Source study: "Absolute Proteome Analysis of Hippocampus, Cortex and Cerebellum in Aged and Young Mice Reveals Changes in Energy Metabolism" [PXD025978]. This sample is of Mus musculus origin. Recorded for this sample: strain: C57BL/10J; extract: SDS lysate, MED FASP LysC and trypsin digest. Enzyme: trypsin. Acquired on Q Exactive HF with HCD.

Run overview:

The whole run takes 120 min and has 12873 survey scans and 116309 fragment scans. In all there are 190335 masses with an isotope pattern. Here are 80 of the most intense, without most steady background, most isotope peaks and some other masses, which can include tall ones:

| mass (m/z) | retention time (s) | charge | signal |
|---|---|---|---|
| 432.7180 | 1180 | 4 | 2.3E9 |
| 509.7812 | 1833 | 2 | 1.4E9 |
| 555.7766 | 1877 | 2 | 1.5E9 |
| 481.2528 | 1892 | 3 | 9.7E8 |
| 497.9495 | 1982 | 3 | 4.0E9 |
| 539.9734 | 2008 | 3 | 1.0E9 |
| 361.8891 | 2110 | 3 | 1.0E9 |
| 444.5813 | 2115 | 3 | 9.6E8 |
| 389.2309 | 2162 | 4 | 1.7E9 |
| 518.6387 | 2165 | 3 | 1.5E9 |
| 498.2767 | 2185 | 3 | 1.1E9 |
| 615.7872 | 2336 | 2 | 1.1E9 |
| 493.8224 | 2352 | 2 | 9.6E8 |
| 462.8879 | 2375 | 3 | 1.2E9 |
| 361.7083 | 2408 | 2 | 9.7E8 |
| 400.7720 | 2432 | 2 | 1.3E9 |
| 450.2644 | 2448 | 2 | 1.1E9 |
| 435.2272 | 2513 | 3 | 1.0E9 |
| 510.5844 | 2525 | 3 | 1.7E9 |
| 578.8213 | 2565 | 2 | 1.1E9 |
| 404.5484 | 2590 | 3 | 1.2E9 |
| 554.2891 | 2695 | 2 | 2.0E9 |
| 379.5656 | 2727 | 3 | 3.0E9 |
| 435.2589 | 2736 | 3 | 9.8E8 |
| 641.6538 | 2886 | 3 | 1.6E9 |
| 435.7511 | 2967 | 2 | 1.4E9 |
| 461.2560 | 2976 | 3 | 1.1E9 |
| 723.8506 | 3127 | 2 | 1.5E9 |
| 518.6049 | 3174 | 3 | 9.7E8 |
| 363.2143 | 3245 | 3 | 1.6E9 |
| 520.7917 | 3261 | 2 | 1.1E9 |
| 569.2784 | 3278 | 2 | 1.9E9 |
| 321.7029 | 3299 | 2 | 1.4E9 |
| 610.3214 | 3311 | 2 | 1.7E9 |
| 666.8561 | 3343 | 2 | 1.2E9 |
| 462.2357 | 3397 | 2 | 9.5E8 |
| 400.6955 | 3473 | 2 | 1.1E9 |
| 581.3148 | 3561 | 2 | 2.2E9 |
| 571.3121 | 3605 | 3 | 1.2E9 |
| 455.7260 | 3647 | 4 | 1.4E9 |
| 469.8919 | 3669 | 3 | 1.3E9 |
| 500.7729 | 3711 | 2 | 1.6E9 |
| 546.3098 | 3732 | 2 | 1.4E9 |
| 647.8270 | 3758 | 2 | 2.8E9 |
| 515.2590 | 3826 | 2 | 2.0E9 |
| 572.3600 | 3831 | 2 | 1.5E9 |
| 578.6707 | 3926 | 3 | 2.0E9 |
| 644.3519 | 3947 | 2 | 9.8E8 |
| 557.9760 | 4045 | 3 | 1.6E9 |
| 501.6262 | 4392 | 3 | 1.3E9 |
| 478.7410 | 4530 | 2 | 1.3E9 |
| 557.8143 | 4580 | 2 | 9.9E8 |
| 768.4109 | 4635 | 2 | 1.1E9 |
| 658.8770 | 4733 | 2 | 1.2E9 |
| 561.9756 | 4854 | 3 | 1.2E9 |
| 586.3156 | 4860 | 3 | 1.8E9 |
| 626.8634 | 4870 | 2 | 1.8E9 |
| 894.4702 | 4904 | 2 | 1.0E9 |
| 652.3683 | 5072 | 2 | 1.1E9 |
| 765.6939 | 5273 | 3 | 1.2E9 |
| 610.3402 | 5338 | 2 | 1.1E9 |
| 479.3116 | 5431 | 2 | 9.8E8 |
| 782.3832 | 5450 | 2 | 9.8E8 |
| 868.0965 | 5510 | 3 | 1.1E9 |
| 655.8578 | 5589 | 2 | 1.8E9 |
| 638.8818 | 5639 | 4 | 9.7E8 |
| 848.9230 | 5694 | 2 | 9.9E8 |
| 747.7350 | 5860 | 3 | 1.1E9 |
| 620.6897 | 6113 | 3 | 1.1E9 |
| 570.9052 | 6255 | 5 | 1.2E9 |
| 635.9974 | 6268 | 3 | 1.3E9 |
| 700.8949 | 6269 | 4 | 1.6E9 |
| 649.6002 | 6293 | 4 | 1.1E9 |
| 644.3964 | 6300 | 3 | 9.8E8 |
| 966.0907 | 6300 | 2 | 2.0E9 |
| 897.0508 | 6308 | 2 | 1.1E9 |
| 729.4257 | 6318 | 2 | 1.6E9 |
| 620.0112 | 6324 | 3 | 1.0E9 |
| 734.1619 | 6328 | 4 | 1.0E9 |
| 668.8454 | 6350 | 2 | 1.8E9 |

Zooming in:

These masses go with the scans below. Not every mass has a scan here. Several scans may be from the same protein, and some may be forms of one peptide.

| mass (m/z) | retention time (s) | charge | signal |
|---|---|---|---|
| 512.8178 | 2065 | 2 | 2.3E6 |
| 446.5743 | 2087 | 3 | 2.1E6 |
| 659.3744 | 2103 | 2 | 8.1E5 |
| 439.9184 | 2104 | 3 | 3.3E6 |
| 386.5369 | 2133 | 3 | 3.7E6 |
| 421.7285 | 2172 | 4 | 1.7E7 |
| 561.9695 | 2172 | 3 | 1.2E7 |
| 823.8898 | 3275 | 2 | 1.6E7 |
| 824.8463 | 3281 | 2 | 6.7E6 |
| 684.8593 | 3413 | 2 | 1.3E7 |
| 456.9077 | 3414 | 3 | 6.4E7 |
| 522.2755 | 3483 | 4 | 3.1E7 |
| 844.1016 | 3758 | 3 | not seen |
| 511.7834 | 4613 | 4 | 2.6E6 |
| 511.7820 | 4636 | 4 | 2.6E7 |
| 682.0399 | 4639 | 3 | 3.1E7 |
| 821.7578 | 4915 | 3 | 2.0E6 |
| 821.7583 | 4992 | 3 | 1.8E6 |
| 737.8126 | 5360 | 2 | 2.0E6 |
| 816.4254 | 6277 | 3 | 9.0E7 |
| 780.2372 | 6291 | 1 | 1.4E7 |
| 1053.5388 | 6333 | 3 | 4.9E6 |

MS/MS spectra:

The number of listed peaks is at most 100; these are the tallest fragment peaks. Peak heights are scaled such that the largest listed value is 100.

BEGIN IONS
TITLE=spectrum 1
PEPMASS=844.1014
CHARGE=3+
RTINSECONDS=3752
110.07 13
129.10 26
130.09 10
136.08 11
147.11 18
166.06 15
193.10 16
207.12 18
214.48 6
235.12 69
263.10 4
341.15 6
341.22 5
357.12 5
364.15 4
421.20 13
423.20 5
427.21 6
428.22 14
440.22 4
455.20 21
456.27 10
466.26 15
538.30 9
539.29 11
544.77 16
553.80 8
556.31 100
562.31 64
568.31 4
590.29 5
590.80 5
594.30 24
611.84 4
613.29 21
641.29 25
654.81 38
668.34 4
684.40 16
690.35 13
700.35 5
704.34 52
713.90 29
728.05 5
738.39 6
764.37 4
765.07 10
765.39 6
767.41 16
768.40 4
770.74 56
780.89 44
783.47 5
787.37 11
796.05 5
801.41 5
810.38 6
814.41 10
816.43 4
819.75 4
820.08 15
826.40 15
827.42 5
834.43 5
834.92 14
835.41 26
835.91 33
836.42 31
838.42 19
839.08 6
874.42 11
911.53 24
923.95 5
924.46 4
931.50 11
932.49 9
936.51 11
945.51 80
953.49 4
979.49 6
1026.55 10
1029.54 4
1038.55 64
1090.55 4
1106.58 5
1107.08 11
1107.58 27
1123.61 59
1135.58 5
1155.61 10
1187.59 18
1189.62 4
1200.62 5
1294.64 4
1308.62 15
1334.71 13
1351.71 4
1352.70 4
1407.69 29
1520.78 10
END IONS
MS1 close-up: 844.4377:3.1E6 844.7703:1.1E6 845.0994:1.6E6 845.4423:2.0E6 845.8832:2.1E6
Fragment annotation: {"y1": 147.11, "y5": 556.31, "y6": 684.40, "y7": 783.47, "y9": 911.53, "y9^2": 456.27, "y10": 1026.55, "y11": 1123.61, "y11^2": 562.31, "y12^2": 611.84, "y13": 1351.71, "y18^2": 945.51, "y19^2": 1038.55, "y20^2": 1107.08, "y20^3": 738.39, "y21^2": 1155.61, "y21^3": 770.74, "b4": 455.20, "b5": 641.29, "b10^2": 590.29, "b11": 1308.62, "b11^2": 654.81, "b12": 1407.69, "b12^2": 704.34, "b14^2": 810.38, "b16^2": 874.42, "b17^2": 923.95, "b21^2": 1135.58, "y1-H2O": 129.10, "y1-NH3": 130.09, "y5-H2O": 538.30, "y5-NH3": 539.29, "y11-NH3": 1106.58, "y11-NH3^2": 553.80, "y13-NH3": 1334.71, "y18-H2O^2": 936.51, "y19-H2O^2": 1029.54, "b18-NH3^2": 979.49, "a2": 193.10, "a4": 427.21, "a5": 613.29, "prec-NH3^3": 838.42, "internal PH-CO": 207.12, "internal PH": 235.12, "internal PDGA": 341.15, "internal PHW": 421.20, "internal PDGAV": 440.22, "internal PDGAVK": 568.31, "internal PARVDE": 668.34, "immonium H": 110.07, "immonium Y": 136.08, "b10^2 13C": 590.80, "y20^2 13C": 1107.58, "y13 13C": 1352.70}
Best match: GYPHWPARVDEVPDGAVKPPTNK 99%

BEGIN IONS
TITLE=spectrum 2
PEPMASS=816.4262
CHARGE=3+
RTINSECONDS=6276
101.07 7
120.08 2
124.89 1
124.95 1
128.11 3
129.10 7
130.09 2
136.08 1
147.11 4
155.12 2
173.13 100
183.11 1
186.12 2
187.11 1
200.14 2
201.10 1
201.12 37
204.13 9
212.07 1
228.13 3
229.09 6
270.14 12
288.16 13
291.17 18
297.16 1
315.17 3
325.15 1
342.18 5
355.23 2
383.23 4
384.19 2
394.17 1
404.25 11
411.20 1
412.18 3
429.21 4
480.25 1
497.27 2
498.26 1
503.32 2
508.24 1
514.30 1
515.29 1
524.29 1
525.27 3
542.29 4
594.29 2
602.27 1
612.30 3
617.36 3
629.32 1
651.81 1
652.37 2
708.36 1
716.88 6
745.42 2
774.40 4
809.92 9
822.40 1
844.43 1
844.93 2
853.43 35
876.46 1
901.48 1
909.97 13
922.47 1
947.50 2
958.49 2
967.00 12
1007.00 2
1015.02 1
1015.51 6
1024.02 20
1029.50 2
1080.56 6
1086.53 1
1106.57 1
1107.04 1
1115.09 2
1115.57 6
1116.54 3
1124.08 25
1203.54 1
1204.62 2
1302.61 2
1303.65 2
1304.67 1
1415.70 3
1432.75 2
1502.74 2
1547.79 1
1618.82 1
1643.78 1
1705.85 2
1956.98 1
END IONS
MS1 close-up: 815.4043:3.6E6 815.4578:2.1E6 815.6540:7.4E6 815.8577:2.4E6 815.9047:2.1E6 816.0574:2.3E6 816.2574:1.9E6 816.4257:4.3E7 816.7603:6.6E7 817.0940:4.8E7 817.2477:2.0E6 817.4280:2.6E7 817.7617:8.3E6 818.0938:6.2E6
Fragment annotation: {"y1": 147.11, "y2": 204.13, "y3": 291.17, "y4": 404.25, "y5": 503.32, "y6": 617.36, "y7": 745.42, "y8": 876.46, "y9": 947.50, "y13": 1432.75, "y13^2": 716.88, "y14": 1547.79, "y14^2": 774.40, "y15": 1618.82, "y15^2": 809.92, "y16": 1705.85, "y16^2": 853.43, "y17^2": 909.97, "y18^2": 967.00, "y19^2": 1024.02, "y20^2": 1080.56, "y21^2": 1124.08, "b2": 201.12, "b3": 288.16, "b5": 515.29, "b6": 629.32, "b10": 1015.51, "y1-H2O": 129.10, "y1-NH3": 130.09, "y2-H2O": 186.12, "y2-NH3": 187.11, "y13-NH3^2": 708.36, "y16-H2O^2": 844.43, "y18-NH3^2": 958.49, "y19-H2O^2": 1015.02, "y21-NH3^2": 1115.57, "b2-H2O": 183.11, "b3-H2O": 270.14, "b4-H2O": 383.23, "b5-H2O": 497.27, "b6-NH3": 612.30, "a2": 173.13, "internal LN-CO": 200.14, "internal LN": 228.13, "internal NN": 229.09, "internal SLN-H2O": 297.16, "internal SLN": 315.17, "internal LNN": 342.18, "internal SLNN": 429.21, "immonium Q": 101.07, "y16-H2O^2 13C": 844.93}
Best match: TVSLNNLSADEVTRAMQNVLSGK 99%

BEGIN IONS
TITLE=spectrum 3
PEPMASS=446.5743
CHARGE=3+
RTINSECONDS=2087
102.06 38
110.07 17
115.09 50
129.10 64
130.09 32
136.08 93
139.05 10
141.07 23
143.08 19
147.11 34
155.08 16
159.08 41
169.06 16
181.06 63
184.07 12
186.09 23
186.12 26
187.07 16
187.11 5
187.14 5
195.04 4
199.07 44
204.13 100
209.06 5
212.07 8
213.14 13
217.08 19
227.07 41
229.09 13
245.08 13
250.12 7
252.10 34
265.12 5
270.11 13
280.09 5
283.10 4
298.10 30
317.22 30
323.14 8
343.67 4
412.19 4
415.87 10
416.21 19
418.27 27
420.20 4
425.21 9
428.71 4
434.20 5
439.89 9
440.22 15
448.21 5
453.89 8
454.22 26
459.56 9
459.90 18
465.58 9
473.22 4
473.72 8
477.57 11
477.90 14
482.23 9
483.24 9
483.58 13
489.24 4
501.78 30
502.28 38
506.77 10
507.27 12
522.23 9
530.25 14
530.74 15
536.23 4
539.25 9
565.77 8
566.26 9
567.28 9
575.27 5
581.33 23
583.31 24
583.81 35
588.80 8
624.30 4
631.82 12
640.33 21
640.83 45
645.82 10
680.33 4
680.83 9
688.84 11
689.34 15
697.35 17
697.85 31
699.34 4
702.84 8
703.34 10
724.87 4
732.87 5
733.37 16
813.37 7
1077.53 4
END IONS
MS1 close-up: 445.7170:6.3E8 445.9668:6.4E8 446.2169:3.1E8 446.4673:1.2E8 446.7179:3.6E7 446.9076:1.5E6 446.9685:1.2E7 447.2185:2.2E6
Fragment annotation: nothing assigned
Best match: no peptide assigned

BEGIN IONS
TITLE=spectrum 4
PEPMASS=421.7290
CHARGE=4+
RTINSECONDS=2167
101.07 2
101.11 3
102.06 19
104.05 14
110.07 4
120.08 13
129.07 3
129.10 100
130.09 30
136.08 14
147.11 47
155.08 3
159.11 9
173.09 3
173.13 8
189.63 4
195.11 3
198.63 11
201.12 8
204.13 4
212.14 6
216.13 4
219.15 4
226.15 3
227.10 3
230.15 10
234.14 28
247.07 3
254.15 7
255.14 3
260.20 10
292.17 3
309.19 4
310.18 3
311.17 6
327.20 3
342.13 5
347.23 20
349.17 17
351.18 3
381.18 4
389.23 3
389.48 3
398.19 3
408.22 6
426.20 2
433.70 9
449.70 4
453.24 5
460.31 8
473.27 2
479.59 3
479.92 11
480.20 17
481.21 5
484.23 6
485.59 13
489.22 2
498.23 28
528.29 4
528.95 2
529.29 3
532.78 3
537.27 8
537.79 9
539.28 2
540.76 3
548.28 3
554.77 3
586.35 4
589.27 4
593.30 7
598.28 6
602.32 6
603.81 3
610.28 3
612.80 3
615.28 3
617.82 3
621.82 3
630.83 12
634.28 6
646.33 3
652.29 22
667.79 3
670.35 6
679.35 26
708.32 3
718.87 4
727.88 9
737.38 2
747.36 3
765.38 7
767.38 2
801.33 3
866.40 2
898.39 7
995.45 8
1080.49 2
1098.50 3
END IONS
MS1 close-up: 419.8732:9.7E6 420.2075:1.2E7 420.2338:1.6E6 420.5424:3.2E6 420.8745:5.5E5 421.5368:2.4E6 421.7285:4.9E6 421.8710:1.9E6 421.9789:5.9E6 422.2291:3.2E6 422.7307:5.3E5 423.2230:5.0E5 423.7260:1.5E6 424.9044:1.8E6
Fragment annotation: {"y1": 147.11, "y2": 260.20, "y3": 347.23, "y4": 460.31, "y8^2": 473.27, "y9^2": 537.79, "y10^2": 602.32, "y11^2": 630.83, "y12^2": 679.35, "y12^3": 453.24, "y13^2": 727.88, "y13^3": 485.59, "y14^3": 528.29, "b2": 230.15, "b3": 327.20, "b10^2": 548.28, "b11^2": 612.80, "y1-H2O": 129.10, "y1-NH3": 130.09, "y9-NH3^2": 529.29, "y11-H2O^2": 621.82, "y12-H2O^2": 670.35, "y13-H2O^2": 718.87, "b2-H2O": 212.14, "b3-H2O": 309.19, "b3-NH3": 310.18, "internal PPGE": 381.18, "immonium K": 101.11, "immonium E": 102.06}
Best match: TKPPGEEREAEISLK 99%

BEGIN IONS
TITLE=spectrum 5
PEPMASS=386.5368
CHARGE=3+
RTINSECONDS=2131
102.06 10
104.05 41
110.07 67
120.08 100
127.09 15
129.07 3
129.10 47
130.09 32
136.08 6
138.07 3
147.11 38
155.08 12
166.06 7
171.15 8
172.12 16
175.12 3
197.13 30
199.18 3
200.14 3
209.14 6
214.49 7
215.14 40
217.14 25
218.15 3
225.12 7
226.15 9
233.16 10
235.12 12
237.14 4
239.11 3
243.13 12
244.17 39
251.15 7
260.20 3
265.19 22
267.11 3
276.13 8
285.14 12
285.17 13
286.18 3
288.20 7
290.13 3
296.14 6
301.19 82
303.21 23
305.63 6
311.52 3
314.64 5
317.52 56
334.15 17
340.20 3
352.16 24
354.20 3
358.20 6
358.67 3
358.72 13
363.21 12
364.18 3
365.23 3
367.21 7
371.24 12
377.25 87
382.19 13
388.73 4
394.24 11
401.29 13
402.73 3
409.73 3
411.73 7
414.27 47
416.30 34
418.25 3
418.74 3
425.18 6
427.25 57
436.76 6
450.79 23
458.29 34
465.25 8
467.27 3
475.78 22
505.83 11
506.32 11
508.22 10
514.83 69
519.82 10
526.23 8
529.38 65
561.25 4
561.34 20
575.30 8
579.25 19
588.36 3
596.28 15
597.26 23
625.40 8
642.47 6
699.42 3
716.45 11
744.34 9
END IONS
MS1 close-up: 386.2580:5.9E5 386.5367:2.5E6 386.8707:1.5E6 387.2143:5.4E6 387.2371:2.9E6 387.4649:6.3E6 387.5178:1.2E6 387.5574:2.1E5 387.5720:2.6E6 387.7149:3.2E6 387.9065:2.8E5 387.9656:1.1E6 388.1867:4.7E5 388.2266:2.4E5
Fragment annotation: {"y1": 147.11, "y2": 244.17, "y3": 301.19, "y4": 414.27, "y5": 561.34, "b3": 296.14, "b4": 425.18, "b5": 526.23, "b6": 597.26, "b7": 744.34, "y1-H2O": 129.10, "y1-NH3": 130.09, "y2-H2O": 226.15, "b5-H2O": 508.22, "b6-H2O": 579.25, "b6-H2O^2": 290.13, "immonium E": 102.06, "immonium H": 110.07, "immonium F": 120.08}
Best match: GTHETAFLGPK 99%

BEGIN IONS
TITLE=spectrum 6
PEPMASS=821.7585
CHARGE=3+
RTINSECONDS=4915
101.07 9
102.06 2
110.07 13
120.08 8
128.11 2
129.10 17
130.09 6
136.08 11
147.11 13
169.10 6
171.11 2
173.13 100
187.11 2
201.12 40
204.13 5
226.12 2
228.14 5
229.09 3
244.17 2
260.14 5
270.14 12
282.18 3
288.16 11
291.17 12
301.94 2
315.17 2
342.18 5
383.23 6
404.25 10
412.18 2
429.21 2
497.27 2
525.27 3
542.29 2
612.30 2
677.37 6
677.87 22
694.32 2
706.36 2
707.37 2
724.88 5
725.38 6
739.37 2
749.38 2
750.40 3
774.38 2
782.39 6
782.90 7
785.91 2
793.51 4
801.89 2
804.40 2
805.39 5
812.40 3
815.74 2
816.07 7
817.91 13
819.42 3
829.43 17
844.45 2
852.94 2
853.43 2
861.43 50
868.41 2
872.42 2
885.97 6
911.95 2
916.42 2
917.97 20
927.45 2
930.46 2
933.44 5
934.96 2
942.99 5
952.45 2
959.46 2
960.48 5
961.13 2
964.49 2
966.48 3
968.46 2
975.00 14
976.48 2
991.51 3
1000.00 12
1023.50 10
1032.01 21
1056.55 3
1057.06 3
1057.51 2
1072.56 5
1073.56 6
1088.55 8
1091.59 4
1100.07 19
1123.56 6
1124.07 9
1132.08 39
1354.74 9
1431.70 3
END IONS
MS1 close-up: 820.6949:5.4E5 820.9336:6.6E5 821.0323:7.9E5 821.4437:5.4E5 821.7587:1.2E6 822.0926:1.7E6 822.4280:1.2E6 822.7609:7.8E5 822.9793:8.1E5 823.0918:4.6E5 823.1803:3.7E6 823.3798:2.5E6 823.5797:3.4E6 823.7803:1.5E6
Compared with scan 2, the neutral mass is about 16.00 Da heavier. Shared peaks include scan 2's b2, y1, y2, y3 and y4. Moved by the same mass, divided by the ion's charge: scan 2's y13^2 to 724.88, y14^2 to 782.39, y15^2 to 817.91, y16^2 to 861.43, y17^2 to 917.97.
Fragment annotation: {"y1": 147.11, "y2": 204.13, "y3": 291.17, "y4": 404.25, "y13^2": 724.88, "y14^2": 782.39, "y15^2": 817.91, "y16^2": 861.43, "y17^2": 917.97, "y18^2": 975.00, "y19^2": 1032.01, "y20^2": 1088.55, "y21^2": 1132.08, "b2": 201.12, "y1-H2O": 129.10, "y1-NH3": 130.09, "y2-NH3": 187.11, "y15-CH4SO^2": 785.91, "y16-CH4SO^2": 829.43, "y17-CH4SO^2": 885.97, "y18-CH4SO^2": 942.99, "y18-NH3^2": 966.48, "y19-NH3^2": 1023.50, "y21-CH4SO^2": 1100.07, "y21-NH3^2": 1123.56, "b3-H2O": 270.14, "b4-H2O": 383.23, "b5-H2O": 497.27, "b6-NH3": 612.30, "b7-NH3": 725.38, "a2": 173.13, "prec-NH3^3": 816.07, "internal LN": 228.14, "internal NN": 229.09, "internal SLN": 315.17, "internal LNN": 342.18, "internal SLNN": 429.21, "immonium Q": 101.07, "immonium E": 102.06, "y14^2 13C": 782.90, "y21-NH3^2 13C": 1124.07}
Best match: TVSLNNLSADEVTRAM[+15.9949]QNVLSGK 99%

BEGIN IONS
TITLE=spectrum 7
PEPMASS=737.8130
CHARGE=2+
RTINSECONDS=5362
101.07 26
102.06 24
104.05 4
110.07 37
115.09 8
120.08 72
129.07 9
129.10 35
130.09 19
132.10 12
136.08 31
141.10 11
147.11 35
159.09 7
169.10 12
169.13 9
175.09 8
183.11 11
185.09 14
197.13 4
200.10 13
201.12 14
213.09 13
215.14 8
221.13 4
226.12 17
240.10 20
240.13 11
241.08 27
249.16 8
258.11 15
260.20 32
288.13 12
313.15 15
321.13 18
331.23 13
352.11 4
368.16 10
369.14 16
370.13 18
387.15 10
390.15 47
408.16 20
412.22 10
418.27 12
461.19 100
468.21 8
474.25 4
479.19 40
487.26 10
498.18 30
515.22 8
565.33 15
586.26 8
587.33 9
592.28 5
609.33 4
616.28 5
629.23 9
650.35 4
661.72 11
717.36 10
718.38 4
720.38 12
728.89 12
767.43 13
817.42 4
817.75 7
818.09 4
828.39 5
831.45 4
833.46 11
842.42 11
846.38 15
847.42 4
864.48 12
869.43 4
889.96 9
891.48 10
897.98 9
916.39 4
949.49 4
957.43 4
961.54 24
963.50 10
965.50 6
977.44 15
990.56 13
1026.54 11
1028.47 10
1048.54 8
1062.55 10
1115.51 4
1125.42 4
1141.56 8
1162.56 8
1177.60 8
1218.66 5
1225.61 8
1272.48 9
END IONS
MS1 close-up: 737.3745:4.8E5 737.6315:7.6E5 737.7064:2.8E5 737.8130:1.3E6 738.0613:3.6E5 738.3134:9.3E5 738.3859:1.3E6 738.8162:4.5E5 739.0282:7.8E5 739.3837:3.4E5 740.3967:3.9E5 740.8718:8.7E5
Fragment annotation: {"y1": 132.10, "y4": 487.26, "y6": 717.36, "y8": 977.44, "b2": 241.08, "b3": 370.13, "b4": 498.18, "b5": 629.23, "b9": 1125.42, "b10": 1272.48, "y7-H2O": 828.39, "b3-H2O": 352.11, "a2": 213.09, "internal TEH": 368.16, "internal EEQ-H2O": 369.14, "internal EEQ": 387.15, "internal TEHF": 515.22, "immonium Q": 101.07, "immonium E": 102.06, "immonium M": 104.05, "immonium H": 110.07, "immonium F": 120.08}
Best match: [-17.0265]-QEEQMETEHFAL 99%

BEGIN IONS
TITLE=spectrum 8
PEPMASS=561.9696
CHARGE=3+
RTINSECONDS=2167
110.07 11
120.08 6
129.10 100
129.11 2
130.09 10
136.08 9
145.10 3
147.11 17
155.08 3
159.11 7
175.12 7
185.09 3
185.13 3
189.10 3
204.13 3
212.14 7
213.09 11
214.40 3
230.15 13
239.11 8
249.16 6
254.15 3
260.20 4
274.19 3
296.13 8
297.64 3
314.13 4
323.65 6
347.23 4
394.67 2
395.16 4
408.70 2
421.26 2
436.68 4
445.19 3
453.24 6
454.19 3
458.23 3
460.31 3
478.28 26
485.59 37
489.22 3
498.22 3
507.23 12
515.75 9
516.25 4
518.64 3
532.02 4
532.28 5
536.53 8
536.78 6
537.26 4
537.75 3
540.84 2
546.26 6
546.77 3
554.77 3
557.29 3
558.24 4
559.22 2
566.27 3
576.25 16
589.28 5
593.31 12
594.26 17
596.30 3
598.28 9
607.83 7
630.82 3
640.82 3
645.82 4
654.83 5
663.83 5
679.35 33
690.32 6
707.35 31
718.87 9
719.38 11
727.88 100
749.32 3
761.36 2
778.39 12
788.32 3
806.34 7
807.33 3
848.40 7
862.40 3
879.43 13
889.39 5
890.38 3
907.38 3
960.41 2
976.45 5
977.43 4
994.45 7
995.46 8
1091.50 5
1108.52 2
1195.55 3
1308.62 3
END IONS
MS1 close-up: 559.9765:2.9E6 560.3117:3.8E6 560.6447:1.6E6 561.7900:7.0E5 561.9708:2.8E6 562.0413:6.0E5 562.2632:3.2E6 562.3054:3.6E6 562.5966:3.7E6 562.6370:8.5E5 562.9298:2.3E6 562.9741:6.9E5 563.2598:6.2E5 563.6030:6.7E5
The same neutral mass as scan 4, in a different charge state and at about the same time. The peaks in common include that scan's y2, y3, y4, y11^2, y12^2, y12^3, y13^2 and y13^3.
Fragment annotation: {"y1": 147.11, "y2": 260.20, "y3": 347.23, "y4": 460.31, "y11^2": 630.82, "y12^2": 679.35, "y12^3": 453.24, "y13^2": 727.88, "y13^3": 485.59, "b2": 230.15, "y1-H2O": 129.10, "y1-NH3": 130.09, "y10-H2O^2": 593.31, "y13-H2O^2": 718.87, "b2-H2O": 212.14, "immonium R": 129.11, "y13-H2O^2 13C": 719.38}
Best match: TKPPGEEREAEISLK 99%
Looks chimeric with: HTGPNSPDTANDGFVR (3+), giving y1 175.12, b2 239.11, y2 274.19, y4 478.28, b5 507.23, b6 594.26, y6 707.35, y7 778.39, b8 806.34, y8 879.43, b9 907.38, y9 994.45, y10 1091.50

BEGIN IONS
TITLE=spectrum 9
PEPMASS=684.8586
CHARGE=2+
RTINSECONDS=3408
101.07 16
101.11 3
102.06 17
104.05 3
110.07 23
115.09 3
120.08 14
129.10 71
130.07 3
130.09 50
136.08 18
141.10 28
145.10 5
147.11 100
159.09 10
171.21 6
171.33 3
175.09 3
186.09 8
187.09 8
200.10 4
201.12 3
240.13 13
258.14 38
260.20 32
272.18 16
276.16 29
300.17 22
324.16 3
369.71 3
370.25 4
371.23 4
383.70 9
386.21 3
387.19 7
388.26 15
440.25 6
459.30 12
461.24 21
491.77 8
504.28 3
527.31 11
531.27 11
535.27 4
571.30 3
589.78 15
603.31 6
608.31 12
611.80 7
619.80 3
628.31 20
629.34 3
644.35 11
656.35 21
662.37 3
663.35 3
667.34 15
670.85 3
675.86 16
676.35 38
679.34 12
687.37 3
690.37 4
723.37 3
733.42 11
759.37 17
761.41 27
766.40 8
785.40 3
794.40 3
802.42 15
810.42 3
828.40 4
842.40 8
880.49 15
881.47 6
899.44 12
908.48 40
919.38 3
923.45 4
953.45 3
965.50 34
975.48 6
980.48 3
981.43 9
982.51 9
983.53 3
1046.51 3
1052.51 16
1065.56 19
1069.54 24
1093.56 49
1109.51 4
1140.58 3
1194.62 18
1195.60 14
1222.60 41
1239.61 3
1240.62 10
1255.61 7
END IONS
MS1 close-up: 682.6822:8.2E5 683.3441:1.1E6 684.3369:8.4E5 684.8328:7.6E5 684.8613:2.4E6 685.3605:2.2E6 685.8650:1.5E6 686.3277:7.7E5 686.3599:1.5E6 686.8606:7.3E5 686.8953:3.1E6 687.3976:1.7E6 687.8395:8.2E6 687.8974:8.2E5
Fragment annotation: {"y1": 147.11, "y2": 276.16, "y4": 461.24, "y5": 608.31, "y6": 679.34, "y7": 842.40, "y9": 1069.54, "y9^2": 535.27, "y10^2": 628.31, "b2": 300.17, "b4": 527.31, "b5": 690.37, "b6": 761.41, "b7": 908.48, "b8": 965.50, "b9": 1093.56, "b10": 1222.60, "b10^2": 611.80, "y1-H2O": 129.10, "y1-NH3": 130.09, "y2-H2O": 258.14, "y3-H2O": 386.21, "y3-NH3": 387.19, "y9-NH3": 1052.51, "y10-NH3^2": 619.80, "a2": 272.18, "a6": 733.42, "a9": 1065.56, "prec-H2O^2": 675.86, "prec-NH3^2": 676.35, "internal GQ": 186.09, "immonium Q": 101.07, "immonium K": 101.11, "immonium E": 102.06, "immonium F": 120.08, "immonium Y": 136.08, "immonium W": 159.09}
Best match: LWARYAFGQEK 99%

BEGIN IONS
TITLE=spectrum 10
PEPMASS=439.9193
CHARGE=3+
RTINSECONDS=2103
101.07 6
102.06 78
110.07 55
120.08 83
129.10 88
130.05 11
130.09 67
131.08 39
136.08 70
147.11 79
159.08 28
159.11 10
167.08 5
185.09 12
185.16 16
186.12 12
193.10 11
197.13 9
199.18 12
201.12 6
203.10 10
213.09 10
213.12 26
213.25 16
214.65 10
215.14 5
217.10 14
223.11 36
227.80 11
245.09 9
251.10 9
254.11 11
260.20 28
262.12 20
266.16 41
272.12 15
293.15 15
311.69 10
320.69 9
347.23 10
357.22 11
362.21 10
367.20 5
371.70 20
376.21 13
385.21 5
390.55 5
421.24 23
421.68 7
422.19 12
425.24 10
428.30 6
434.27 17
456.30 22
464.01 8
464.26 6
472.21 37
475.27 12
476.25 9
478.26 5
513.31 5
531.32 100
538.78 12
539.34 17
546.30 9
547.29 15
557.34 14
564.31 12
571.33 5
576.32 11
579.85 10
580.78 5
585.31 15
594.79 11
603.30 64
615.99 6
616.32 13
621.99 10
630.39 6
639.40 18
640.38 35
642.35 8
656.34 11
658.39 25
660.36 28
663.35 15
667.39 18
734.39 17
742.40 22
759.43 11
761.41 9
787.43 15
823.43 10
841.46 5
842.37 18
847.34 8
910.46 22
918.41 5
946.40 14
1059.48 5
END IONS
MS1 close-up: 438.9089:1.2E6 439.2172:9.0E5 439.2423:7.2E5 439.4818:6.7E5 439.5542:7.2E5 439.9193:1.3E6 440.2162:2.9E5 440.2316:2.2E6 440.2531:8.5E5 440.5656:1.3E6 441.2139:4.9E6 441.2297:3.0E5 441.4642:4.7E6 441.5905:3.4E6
Fragment annotation: {"y1": 147.11, "y2": 260.20, "y3": 347.23, "y4": 434.27, "y5": 531.32, "y5^2": 266.16, "y6": 660.36, "y7": 761.41, "b4": 456.30, "b5": 557.34, "b6": 658.39, "b7": 787.43, "y1-H2O": 129.10, "y1-NH3": 130.09, "y5-H2O": 513.31, "y6-H2O": 642.35, "b5-H2O": 539.34, "b6-H2O": 640.38, "b6-H2O^2": 320.69, "b7-H2O^2": 385.21, "a4": 428.30, "a6": 630.39, "a7": 759.43, "internal PSS-H2O": 254.11, "internal PSS": 272.12, "immonium E": 102.06}
Best match: LRSVTTEPSSLK 99%

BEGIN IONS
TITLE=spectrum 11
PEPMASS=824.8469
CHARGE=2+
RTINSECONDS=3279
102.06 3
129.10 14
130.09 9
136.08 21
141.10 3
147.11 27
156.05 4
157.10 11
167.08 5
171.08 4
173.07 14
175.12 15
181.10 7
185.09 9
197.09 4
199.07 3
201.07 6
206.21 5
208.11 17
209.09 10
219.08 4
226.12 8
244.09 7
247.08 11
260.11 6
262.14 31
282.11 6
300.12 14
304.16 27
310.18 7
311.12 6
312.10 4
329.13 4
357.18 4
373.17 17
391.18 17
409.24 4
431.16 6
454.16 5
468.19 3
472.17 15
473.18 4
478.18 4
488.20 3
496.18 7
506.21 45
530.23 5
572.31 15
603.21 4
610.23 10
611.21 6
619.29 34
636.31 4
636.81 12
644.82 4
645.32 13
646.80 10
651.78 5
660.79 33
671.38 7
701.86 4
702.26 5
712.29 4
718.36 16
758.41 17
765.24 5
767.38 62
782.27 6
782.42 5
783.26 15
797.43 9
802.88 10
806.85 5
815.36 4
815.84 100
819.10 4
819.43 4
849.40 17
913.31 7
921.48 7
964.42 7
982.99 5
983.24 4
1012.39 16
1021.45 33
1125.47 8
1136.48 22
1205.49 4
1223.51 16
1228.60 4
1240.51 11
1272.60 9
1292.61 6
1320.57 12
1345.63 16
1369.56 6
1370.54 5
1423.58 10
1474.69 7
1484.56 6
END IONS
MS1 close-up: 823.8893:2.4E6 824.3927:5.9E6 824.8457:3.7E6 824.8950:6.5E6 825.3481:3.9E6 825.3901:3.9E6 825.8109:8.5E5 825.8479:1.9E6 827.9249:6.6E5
Fragment annotation: {"y1": 147.11, "y2": 262.14, "y3": 391.18, "y4": 506.21, "y5": 619.29, "y6": 718.36, "y7": 849.40, "y8": 964.42, "y9": 1021.45, "y10": 1136.48, "y11": 1223.51, "y12": 1320.57, "y12^2": 660.79, "y13": 1423.58, "y13^2": 712.29, "b2": 226.12, "b3": 329.13, "y1-H2O": 129.10, "y1-NH3": 130.09, "y3-H2O": 373.17, "y4-H2O": 488.20, "y11-H2O": 1205.49, "y12-H2O^2": 651.78, "b2-H2O": 208.11, "b2-NH3": 209.09, "b3-H2O": 311.12, "b3-NH3": 312.10, "b5-NH3": 496.18, "b6-H2O": 610.23, "b6-NH3": 611.21, "b8-H2O": 782.27, "b8-NH3": 783.26, "b9-H2O": 913.31, "b10-H2O": 1012.39, "b11-H2O": 1125.47, "b12-H2O": 1240.51, "b13-H2O": 1369.56, "b14-H2O": 1484.56, "prec-H2O^2": 815.84, "internal PS-CO": 157.10, "internal PS-H2O": 167.08, "internal PC-CO": 173.07, "internal PS": 185.09, "internal PC": 201.07, "internal DM-CO": 219.08, "internal DM": 247.08, "internal PSD-H2O": 282.11, "internal PSD": 300.12, "internal PSDGD": 472.17, "internal PSDGDM": 603.21, "immonium E": 102.06}
Best match: QPCPSDGDMVIDEDK 99%

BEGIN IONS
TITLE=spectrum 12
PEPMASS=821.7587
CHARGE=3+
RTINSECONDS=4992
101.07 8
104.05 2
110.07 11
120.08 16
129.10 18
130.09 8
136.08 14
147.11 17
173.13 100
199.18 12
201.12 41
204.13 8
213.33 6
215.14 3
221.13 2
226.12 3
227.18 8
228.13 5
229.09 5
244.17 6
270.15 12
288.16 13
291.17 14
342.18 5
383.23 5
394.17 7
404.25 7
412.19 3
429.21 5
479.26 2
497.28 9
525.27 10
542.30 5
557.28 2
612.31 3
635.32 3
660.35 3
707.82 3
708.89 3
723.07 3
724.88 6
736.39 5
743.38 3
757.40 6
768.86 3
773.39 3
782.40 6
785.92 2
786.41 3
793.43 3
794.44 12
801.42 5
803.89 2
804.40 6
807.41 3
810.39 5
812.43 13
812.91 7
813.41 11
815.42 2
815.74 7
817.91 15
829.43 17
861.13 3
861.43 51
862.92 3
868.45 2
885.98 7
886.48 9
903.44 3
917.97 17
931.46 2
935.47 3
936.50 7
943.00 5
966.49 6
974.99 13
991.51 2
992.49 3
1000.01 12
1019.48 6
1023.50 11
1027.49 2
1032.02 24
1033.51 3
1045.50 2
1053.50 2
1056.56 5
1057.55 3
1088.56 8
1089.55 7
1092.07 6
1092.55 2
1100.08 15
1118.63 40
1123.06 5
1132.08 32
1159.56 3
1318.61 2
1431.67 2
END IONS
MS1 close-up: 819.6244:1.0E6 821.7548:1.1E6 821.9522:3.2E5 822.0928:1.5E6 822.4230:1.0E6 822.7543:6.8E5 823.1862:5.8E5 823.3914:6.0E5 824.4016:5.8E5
The same precursor as scan 6. Recurring here: scan 6's y14^2, y15^2, y16^2, y17^2, y18^2, y19^2, y20^2 and y21^2.
Fragment annotation: {"y1": 147.11, "y2": 204.13, "y3": 291.17, "y4": 404.25, "y13^2": 724.88, "y14^2": 782.40, "y15^2": 817.91, "y16^2": 861.43, "y17^2": 917.97, "y18^2": 974.99, "y19^2": 1032.02, "y20^2": 1088.56, "y21^2": 1132.08, "b2": 201.12, "b3": 288.16, "b15^2": 786.41, "y1-H2O": 129.10, "y1-NH3": 130.09, "y14-H2O^2": 773.39, "y15-CH4SO^2": 785.92, "y16-CH4SO^2": 829.43, "y17-CH4SO^2": 885.98, "y18-NH3^2": 966.49, "y19-CH4SO^2": 1000.01, "y19-NH3^2": 1023.50, "y20-CH4SO^2": 1056.56, "y21-CH4SO^2": 1100.08, "y21-H2O^2": 1123.06, "b3-H2O": 270.15, "b4-H2O": 383.23, "b5-H2O": 497.28, "a2": 173.13, "internal LN": 228.13, "internal NN": 229.09, "internal LNN": 342.18, "internal SLNN": 429.21, "immonium Q": 101.07, "immonium M": 104.05, "y17-CH4SO^2 13C": 886.48}
Best match: TVSLNNLSADEVTRAM[+15.9949]QNVLSGK 99%

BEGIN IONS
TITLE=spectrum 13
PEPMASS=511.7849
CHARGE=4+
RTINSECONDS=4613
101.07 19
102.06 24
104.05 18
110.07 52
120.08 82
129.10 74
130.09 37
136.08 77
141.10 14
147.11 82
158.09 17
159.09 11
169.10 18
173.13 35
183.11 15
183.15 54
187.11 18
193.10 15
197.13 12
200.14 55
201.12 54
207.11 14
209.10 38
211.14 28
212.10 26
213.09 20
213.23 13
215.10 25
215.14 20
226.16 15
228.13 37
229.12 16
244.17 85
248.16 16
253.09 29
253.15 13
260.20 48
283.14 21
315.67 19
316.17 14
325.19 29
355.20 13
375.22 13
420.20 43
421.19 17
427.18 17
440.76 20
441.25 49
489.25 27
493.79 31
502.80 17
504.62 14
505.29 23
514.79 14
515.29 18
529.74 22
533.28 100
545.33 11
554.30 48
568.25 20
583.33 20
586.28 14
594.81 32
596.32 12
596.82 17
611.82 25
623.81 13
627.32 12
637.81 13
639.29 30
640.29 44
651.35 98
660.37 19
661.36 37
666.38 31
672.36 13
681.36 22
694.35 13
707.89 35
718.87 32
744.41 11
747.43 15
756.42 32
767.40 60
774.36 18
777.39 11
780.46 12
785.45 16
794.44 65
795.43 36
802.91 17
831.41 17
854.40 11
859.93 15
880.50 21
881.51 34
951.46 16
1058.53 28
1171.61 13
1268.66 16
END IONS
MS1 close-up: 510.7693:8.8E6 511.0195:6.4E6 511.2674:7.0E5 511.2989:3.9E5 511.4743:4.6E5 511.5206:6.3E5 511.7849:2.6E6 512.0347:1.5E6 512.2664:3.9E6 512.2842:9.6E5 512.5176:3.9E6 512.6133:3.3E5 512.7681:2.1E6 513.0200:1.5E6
Fragment annotation: {"y1": 147.11, "y2": 244.17, "y10^2": 594.81, "y11^2": 651.35, "y12^2": 707.89, "y13^2": 756.42, "y13^3": 504.62, "b2": 209.10, "b4": 420.20, "b5": 533.28, "b6^2": 315.67, "y1-H2O": 129.10, "y1-NH3": 130.09, "y2-H2O": 226.16, "y3-NH3": 355.20, "a5": 505.29, "internal PNL": 325.19, "immonium Q": 101.07, "immonium E": 102.06, "immonium H": 110.07}
Best match: AHPNLPILIRECSEVQPK 90%
Looks chimeric with: DHPAFAPLYFPTELHRK (4+), giving b2 253.09, b4 421.19, b5 568.25, b6 639.29, y7 880.50

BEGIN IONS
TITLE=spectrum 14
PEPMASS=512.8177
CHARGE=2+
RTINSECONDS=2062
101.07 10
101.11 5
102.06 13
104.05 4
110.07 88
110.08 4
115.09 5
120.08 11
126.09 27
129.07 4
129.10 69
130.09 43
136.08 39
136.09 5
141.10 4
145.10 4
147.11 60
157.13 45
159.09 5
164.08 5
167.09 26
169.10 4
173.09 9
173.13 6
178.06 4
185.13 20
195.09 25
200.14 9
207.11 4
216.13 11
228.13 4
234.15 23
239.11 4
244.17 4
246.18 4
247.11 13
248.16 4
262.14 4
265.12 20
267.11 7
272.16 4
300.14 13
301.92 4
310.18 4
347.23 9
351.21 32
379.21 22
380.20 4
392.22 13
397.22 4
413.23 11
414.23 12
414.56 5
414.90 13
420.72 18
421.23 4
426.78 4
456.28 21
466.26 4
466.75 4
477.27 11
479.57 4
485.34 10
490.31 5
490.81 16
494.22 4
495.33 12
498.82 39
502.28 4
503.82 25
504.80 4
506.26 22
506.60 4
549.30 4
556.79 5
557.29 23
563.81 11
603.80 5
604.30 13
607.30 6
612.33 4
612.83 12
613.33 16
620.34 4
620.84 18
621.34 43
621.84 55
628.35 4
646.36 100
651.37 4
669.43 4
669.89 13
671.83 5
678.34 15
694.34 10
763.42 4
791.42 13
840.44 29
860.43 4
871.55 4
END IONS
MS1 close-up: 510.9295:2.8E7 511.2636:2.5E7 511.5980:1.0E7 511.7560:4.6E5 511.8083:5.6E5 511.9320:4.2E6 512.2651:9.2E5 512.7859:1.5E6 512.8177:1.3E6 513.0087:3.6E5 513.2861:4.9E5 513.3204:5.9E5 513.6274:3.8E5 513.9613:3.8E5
Fragment annotation: nothing assigned
Best match: no reliable match
Part of the spectrum fits: ALGHPAMLSK (2+), giving y1 147.11, b2 185.13, y2 234.15, y3 347.23, b4 379.21, y6 646.36, b7 678.34, b8 791.42, y8 840.44

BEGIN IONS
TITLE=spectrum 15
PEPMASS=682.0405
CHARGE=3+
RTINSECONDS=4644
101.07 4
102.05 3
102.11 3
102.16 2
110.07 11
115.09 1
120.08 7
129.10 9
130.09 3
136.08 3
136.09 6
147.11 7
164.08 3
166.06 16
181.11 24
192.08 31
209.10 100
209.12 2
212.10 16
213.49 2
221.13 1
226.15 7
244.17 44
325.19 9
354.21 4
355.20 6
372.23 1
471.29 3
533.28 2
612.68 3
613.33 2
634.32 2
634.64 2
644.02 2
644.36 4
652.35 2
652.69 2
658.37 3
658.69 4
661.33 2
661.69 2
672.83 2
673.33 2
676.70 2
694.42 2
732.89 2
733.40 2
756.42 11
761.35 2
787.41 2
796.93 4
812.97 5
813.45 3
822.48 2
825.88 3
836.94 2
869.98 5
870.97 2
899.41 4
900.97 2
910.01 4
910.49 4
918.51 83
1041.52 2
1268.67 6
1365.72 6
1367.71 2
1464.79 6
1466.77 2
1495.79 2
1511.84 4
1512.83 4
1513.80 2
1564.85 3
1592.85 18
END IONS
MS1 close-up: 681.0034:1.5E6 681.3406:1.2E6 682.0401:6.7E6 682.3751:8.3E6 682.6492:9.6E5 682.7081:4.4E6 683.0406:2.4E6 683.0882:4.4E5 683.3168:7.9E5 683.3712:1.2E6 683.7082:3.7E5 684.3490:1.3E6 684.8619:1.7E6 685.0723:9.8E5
The same neutral mass as scan 13, at another charge. Shared peaks include scan 13's b2, b5, y1, y2 and y13^2.
Fragment annotation: {"y1": 147.11, "y2": 244.17, "y3": 372.23, "y4": 471.29, "y13": 1511.84, "y13^2": 756.42, "y14^2": 812.97, "y15^2": 869.98, "y16^2": 918.51, "y16^3": 612.68, "b2": 209.10, "b5": 533.28, "b14^2": 787.41, "b15^2": 836.94, "b16^2": 900.97, "y1-H2O": 129.10, "y1-NH3": 130.09, "y2-H2O": 226.15, "y3-H2O": 354.21, "y3-NH3": 355.20, "y16-NH3^2": 910.01, "a2": 181.11, "internal PN": 212.10, "internal PNL": 325.19, "immonium Q": 101.07, "immonium H": 110.07, "y13 13C": 1512.83}
Best match: AHPNLPILIRECSEVQPK 90%

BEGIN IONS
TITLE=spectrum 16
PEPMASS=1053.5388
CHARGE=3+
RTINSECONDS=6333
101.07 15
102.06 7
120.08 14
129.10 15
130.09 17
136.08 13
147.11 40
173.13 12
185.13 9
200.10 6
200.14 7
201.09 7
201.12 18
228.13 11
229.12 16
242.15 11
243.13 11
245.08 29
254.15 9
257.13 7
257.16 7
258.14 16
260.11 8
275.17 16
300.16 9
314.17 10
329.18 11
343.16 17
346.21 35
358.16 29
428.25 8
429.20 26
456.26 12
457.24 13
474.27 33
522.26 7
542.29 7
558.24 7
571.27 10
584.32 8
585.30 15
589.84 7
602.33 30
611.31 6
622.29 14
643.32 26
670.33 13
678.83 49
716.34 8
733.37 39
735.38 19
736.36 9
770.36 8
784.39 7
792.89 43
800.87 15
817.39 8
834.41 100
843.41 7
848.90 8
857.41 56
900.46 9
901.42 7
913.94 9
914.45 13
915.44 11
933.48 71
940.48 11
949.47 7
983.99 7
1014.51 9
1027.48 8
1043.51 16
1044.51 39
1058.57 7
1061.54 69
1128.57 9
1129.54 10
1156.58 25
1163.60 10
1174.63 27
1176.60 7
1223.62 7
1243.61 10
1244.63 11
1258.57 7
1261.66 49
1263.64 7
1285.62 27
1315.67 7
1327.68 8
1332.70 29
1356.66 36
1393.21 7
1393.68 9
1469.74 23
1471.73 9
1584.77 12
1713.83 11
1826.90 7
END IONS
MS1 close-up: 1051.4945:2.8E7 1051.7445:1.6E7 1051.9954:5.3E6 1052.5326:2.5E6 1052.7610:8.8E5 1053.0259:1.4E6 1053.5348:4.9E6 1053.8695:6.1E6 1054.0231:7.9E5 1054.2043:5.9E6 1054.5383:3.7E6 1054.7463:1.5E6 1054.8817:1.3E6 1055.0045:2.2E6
Fragment annotation: {"y1": 147.11, "y2": 275.17, "y3": 346.21, "y4": 474.27, "y5": 602.33, "y6": 733.37, "y7": 834.41, "y8": 933.48, "y9": 1061.54, "y10": 1174.63, "y11": 1261.66, "y12": 1332.70, "b2": 229.12, "b3": 343.16, "b5": 571.27, "b7": 784.39, "b8": 940.48, "b10": 1156.58, "b11": 1285.62, "b11^2": 643.32, "b12": 1356.66, "b12^2": 678.83, "b13": 1469.74, "b13^2": 735.38, "b14": 1584.77, "b14^2": 792.89, "b15": 1713.83, "b15^2": 857.41, "b16": 1826.90, "b16^2": 913.94, "b17^2": 949.47, "y1-H2O": 129.10, "y1-NH3": 130.09, "y2-NH3": 258.14, "y3-NH3": 329.18, "y4-H2O": 456.26, "y4-NH3": 457.24, "y5-NH3": 585.30, "y6-NH3": 716.34, "y7-NH3": 817.39, "y9-NH3": 1044.51, "y9-H2O^2": 522.26, "y11-NH3": 1244.63, "y12-NH3": 1315.67, "b15-NH3^2": 848.90, "b18-H2O^2": 983.99, "a2": 201.12, "internal AL": 185.13, "internal QA": 200.10, "internal NL-CO": 200.14, "internal EA": 201.09, "internal NL": 228.13, "internal LQ": 242.15, "internal IE": 243.13, "internal DE": 245.08, "internal MQ": 260.11, "internal ALD": 300.16, "internal IEA": 314.17, "internal LDE": 358.16, "internal SLQV": 428.25, "internal EALD": 429.20, "immonium Q": 101.07, "immonium E": 102.06, "b16^2 13C": 914.45}
Best match: IDNLDVNRCIEALDELASLQVTMQQAQK 99%

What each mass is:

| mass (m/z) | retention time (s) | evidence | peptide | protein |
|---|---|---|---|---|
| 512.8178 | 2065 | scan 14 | no label | - |
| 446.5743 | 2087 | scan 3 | no label | - |
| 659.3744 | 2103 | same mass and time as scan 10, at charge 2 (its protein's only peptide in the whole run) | LRSVTTEPSSLK | Zc3h14 (rests on one peptide) |
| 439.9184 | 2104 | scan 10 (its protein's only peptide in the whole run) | LRSVTTEPSSLK | Zc3h14 (rests on one peptide) |
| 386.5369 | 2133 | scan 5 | GTHETAFLGPK | Psip1 (or a close relative) |
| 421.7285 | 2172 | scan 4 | TKPPGEEREAEISLK | Psip1 |
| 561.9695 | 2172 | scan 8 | TKPPGEEREAEISLK | Psip1 |
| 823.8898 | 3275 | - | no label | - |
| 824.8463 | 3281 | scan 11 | QPCPSDGDMVIDEDK | Psip1 |
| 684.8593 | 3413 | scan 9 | LWARYAFGQEK | Ndufa2 |
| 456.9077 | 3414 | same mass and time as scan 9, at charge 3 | LWARYAFGQEK | Ndufa2 |
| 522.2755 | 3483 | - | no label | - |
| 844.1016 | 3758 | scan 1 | GYPHWPARVDEVPDGAVKPPTNK | Psip1 |
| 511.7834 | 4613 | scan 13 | AHPNLPILIRECSEVQPK | Ndufa2 |
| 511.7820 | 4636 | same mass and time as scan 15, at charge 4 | AHPNLPILIRECSEVQPK | Ndufa2 |
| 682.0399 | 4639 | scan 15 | AHPNLPILIRECSEVQPK | Ndufa2 |
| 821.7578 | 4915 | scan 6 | TVSLNNLSADEVTRAM[+15.9949]QNVLSGK | Ndufa2 |
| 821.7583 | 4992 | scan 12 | TVSLNNLSADEVTRAM[+15.9949]QNVLSGK | Ndufa2 |
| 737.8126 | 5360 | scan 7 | [-17.0265]-QEEQMETEHFAL | a variant or close relative of Psip1 |
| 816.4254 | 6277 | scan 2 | TVSLNNLSADEVTRAMQNVLSGK | Ndufa2 |
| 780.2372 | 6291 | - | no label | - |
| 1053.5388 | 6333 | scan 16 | IDNLDVNRCIEALDELASLQVTMQQAQK | Psip1 |

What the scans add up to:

- Scans 1, 4, 5, 7, 8, 11 and 16: 6 peptides of PC4 and SFRS1-interacting protein (Psip1, Q99JF8) or of its close relatives.
- Scans 2, 6, 9, 12, 13 and 15: 3 peptides of NADH dehydrogenase [ubiquinone] 1 alpha subcomplex subunit 2 (Ndufa2, Q9CQ75). These scans cover residues 47-98 of its 99 residues.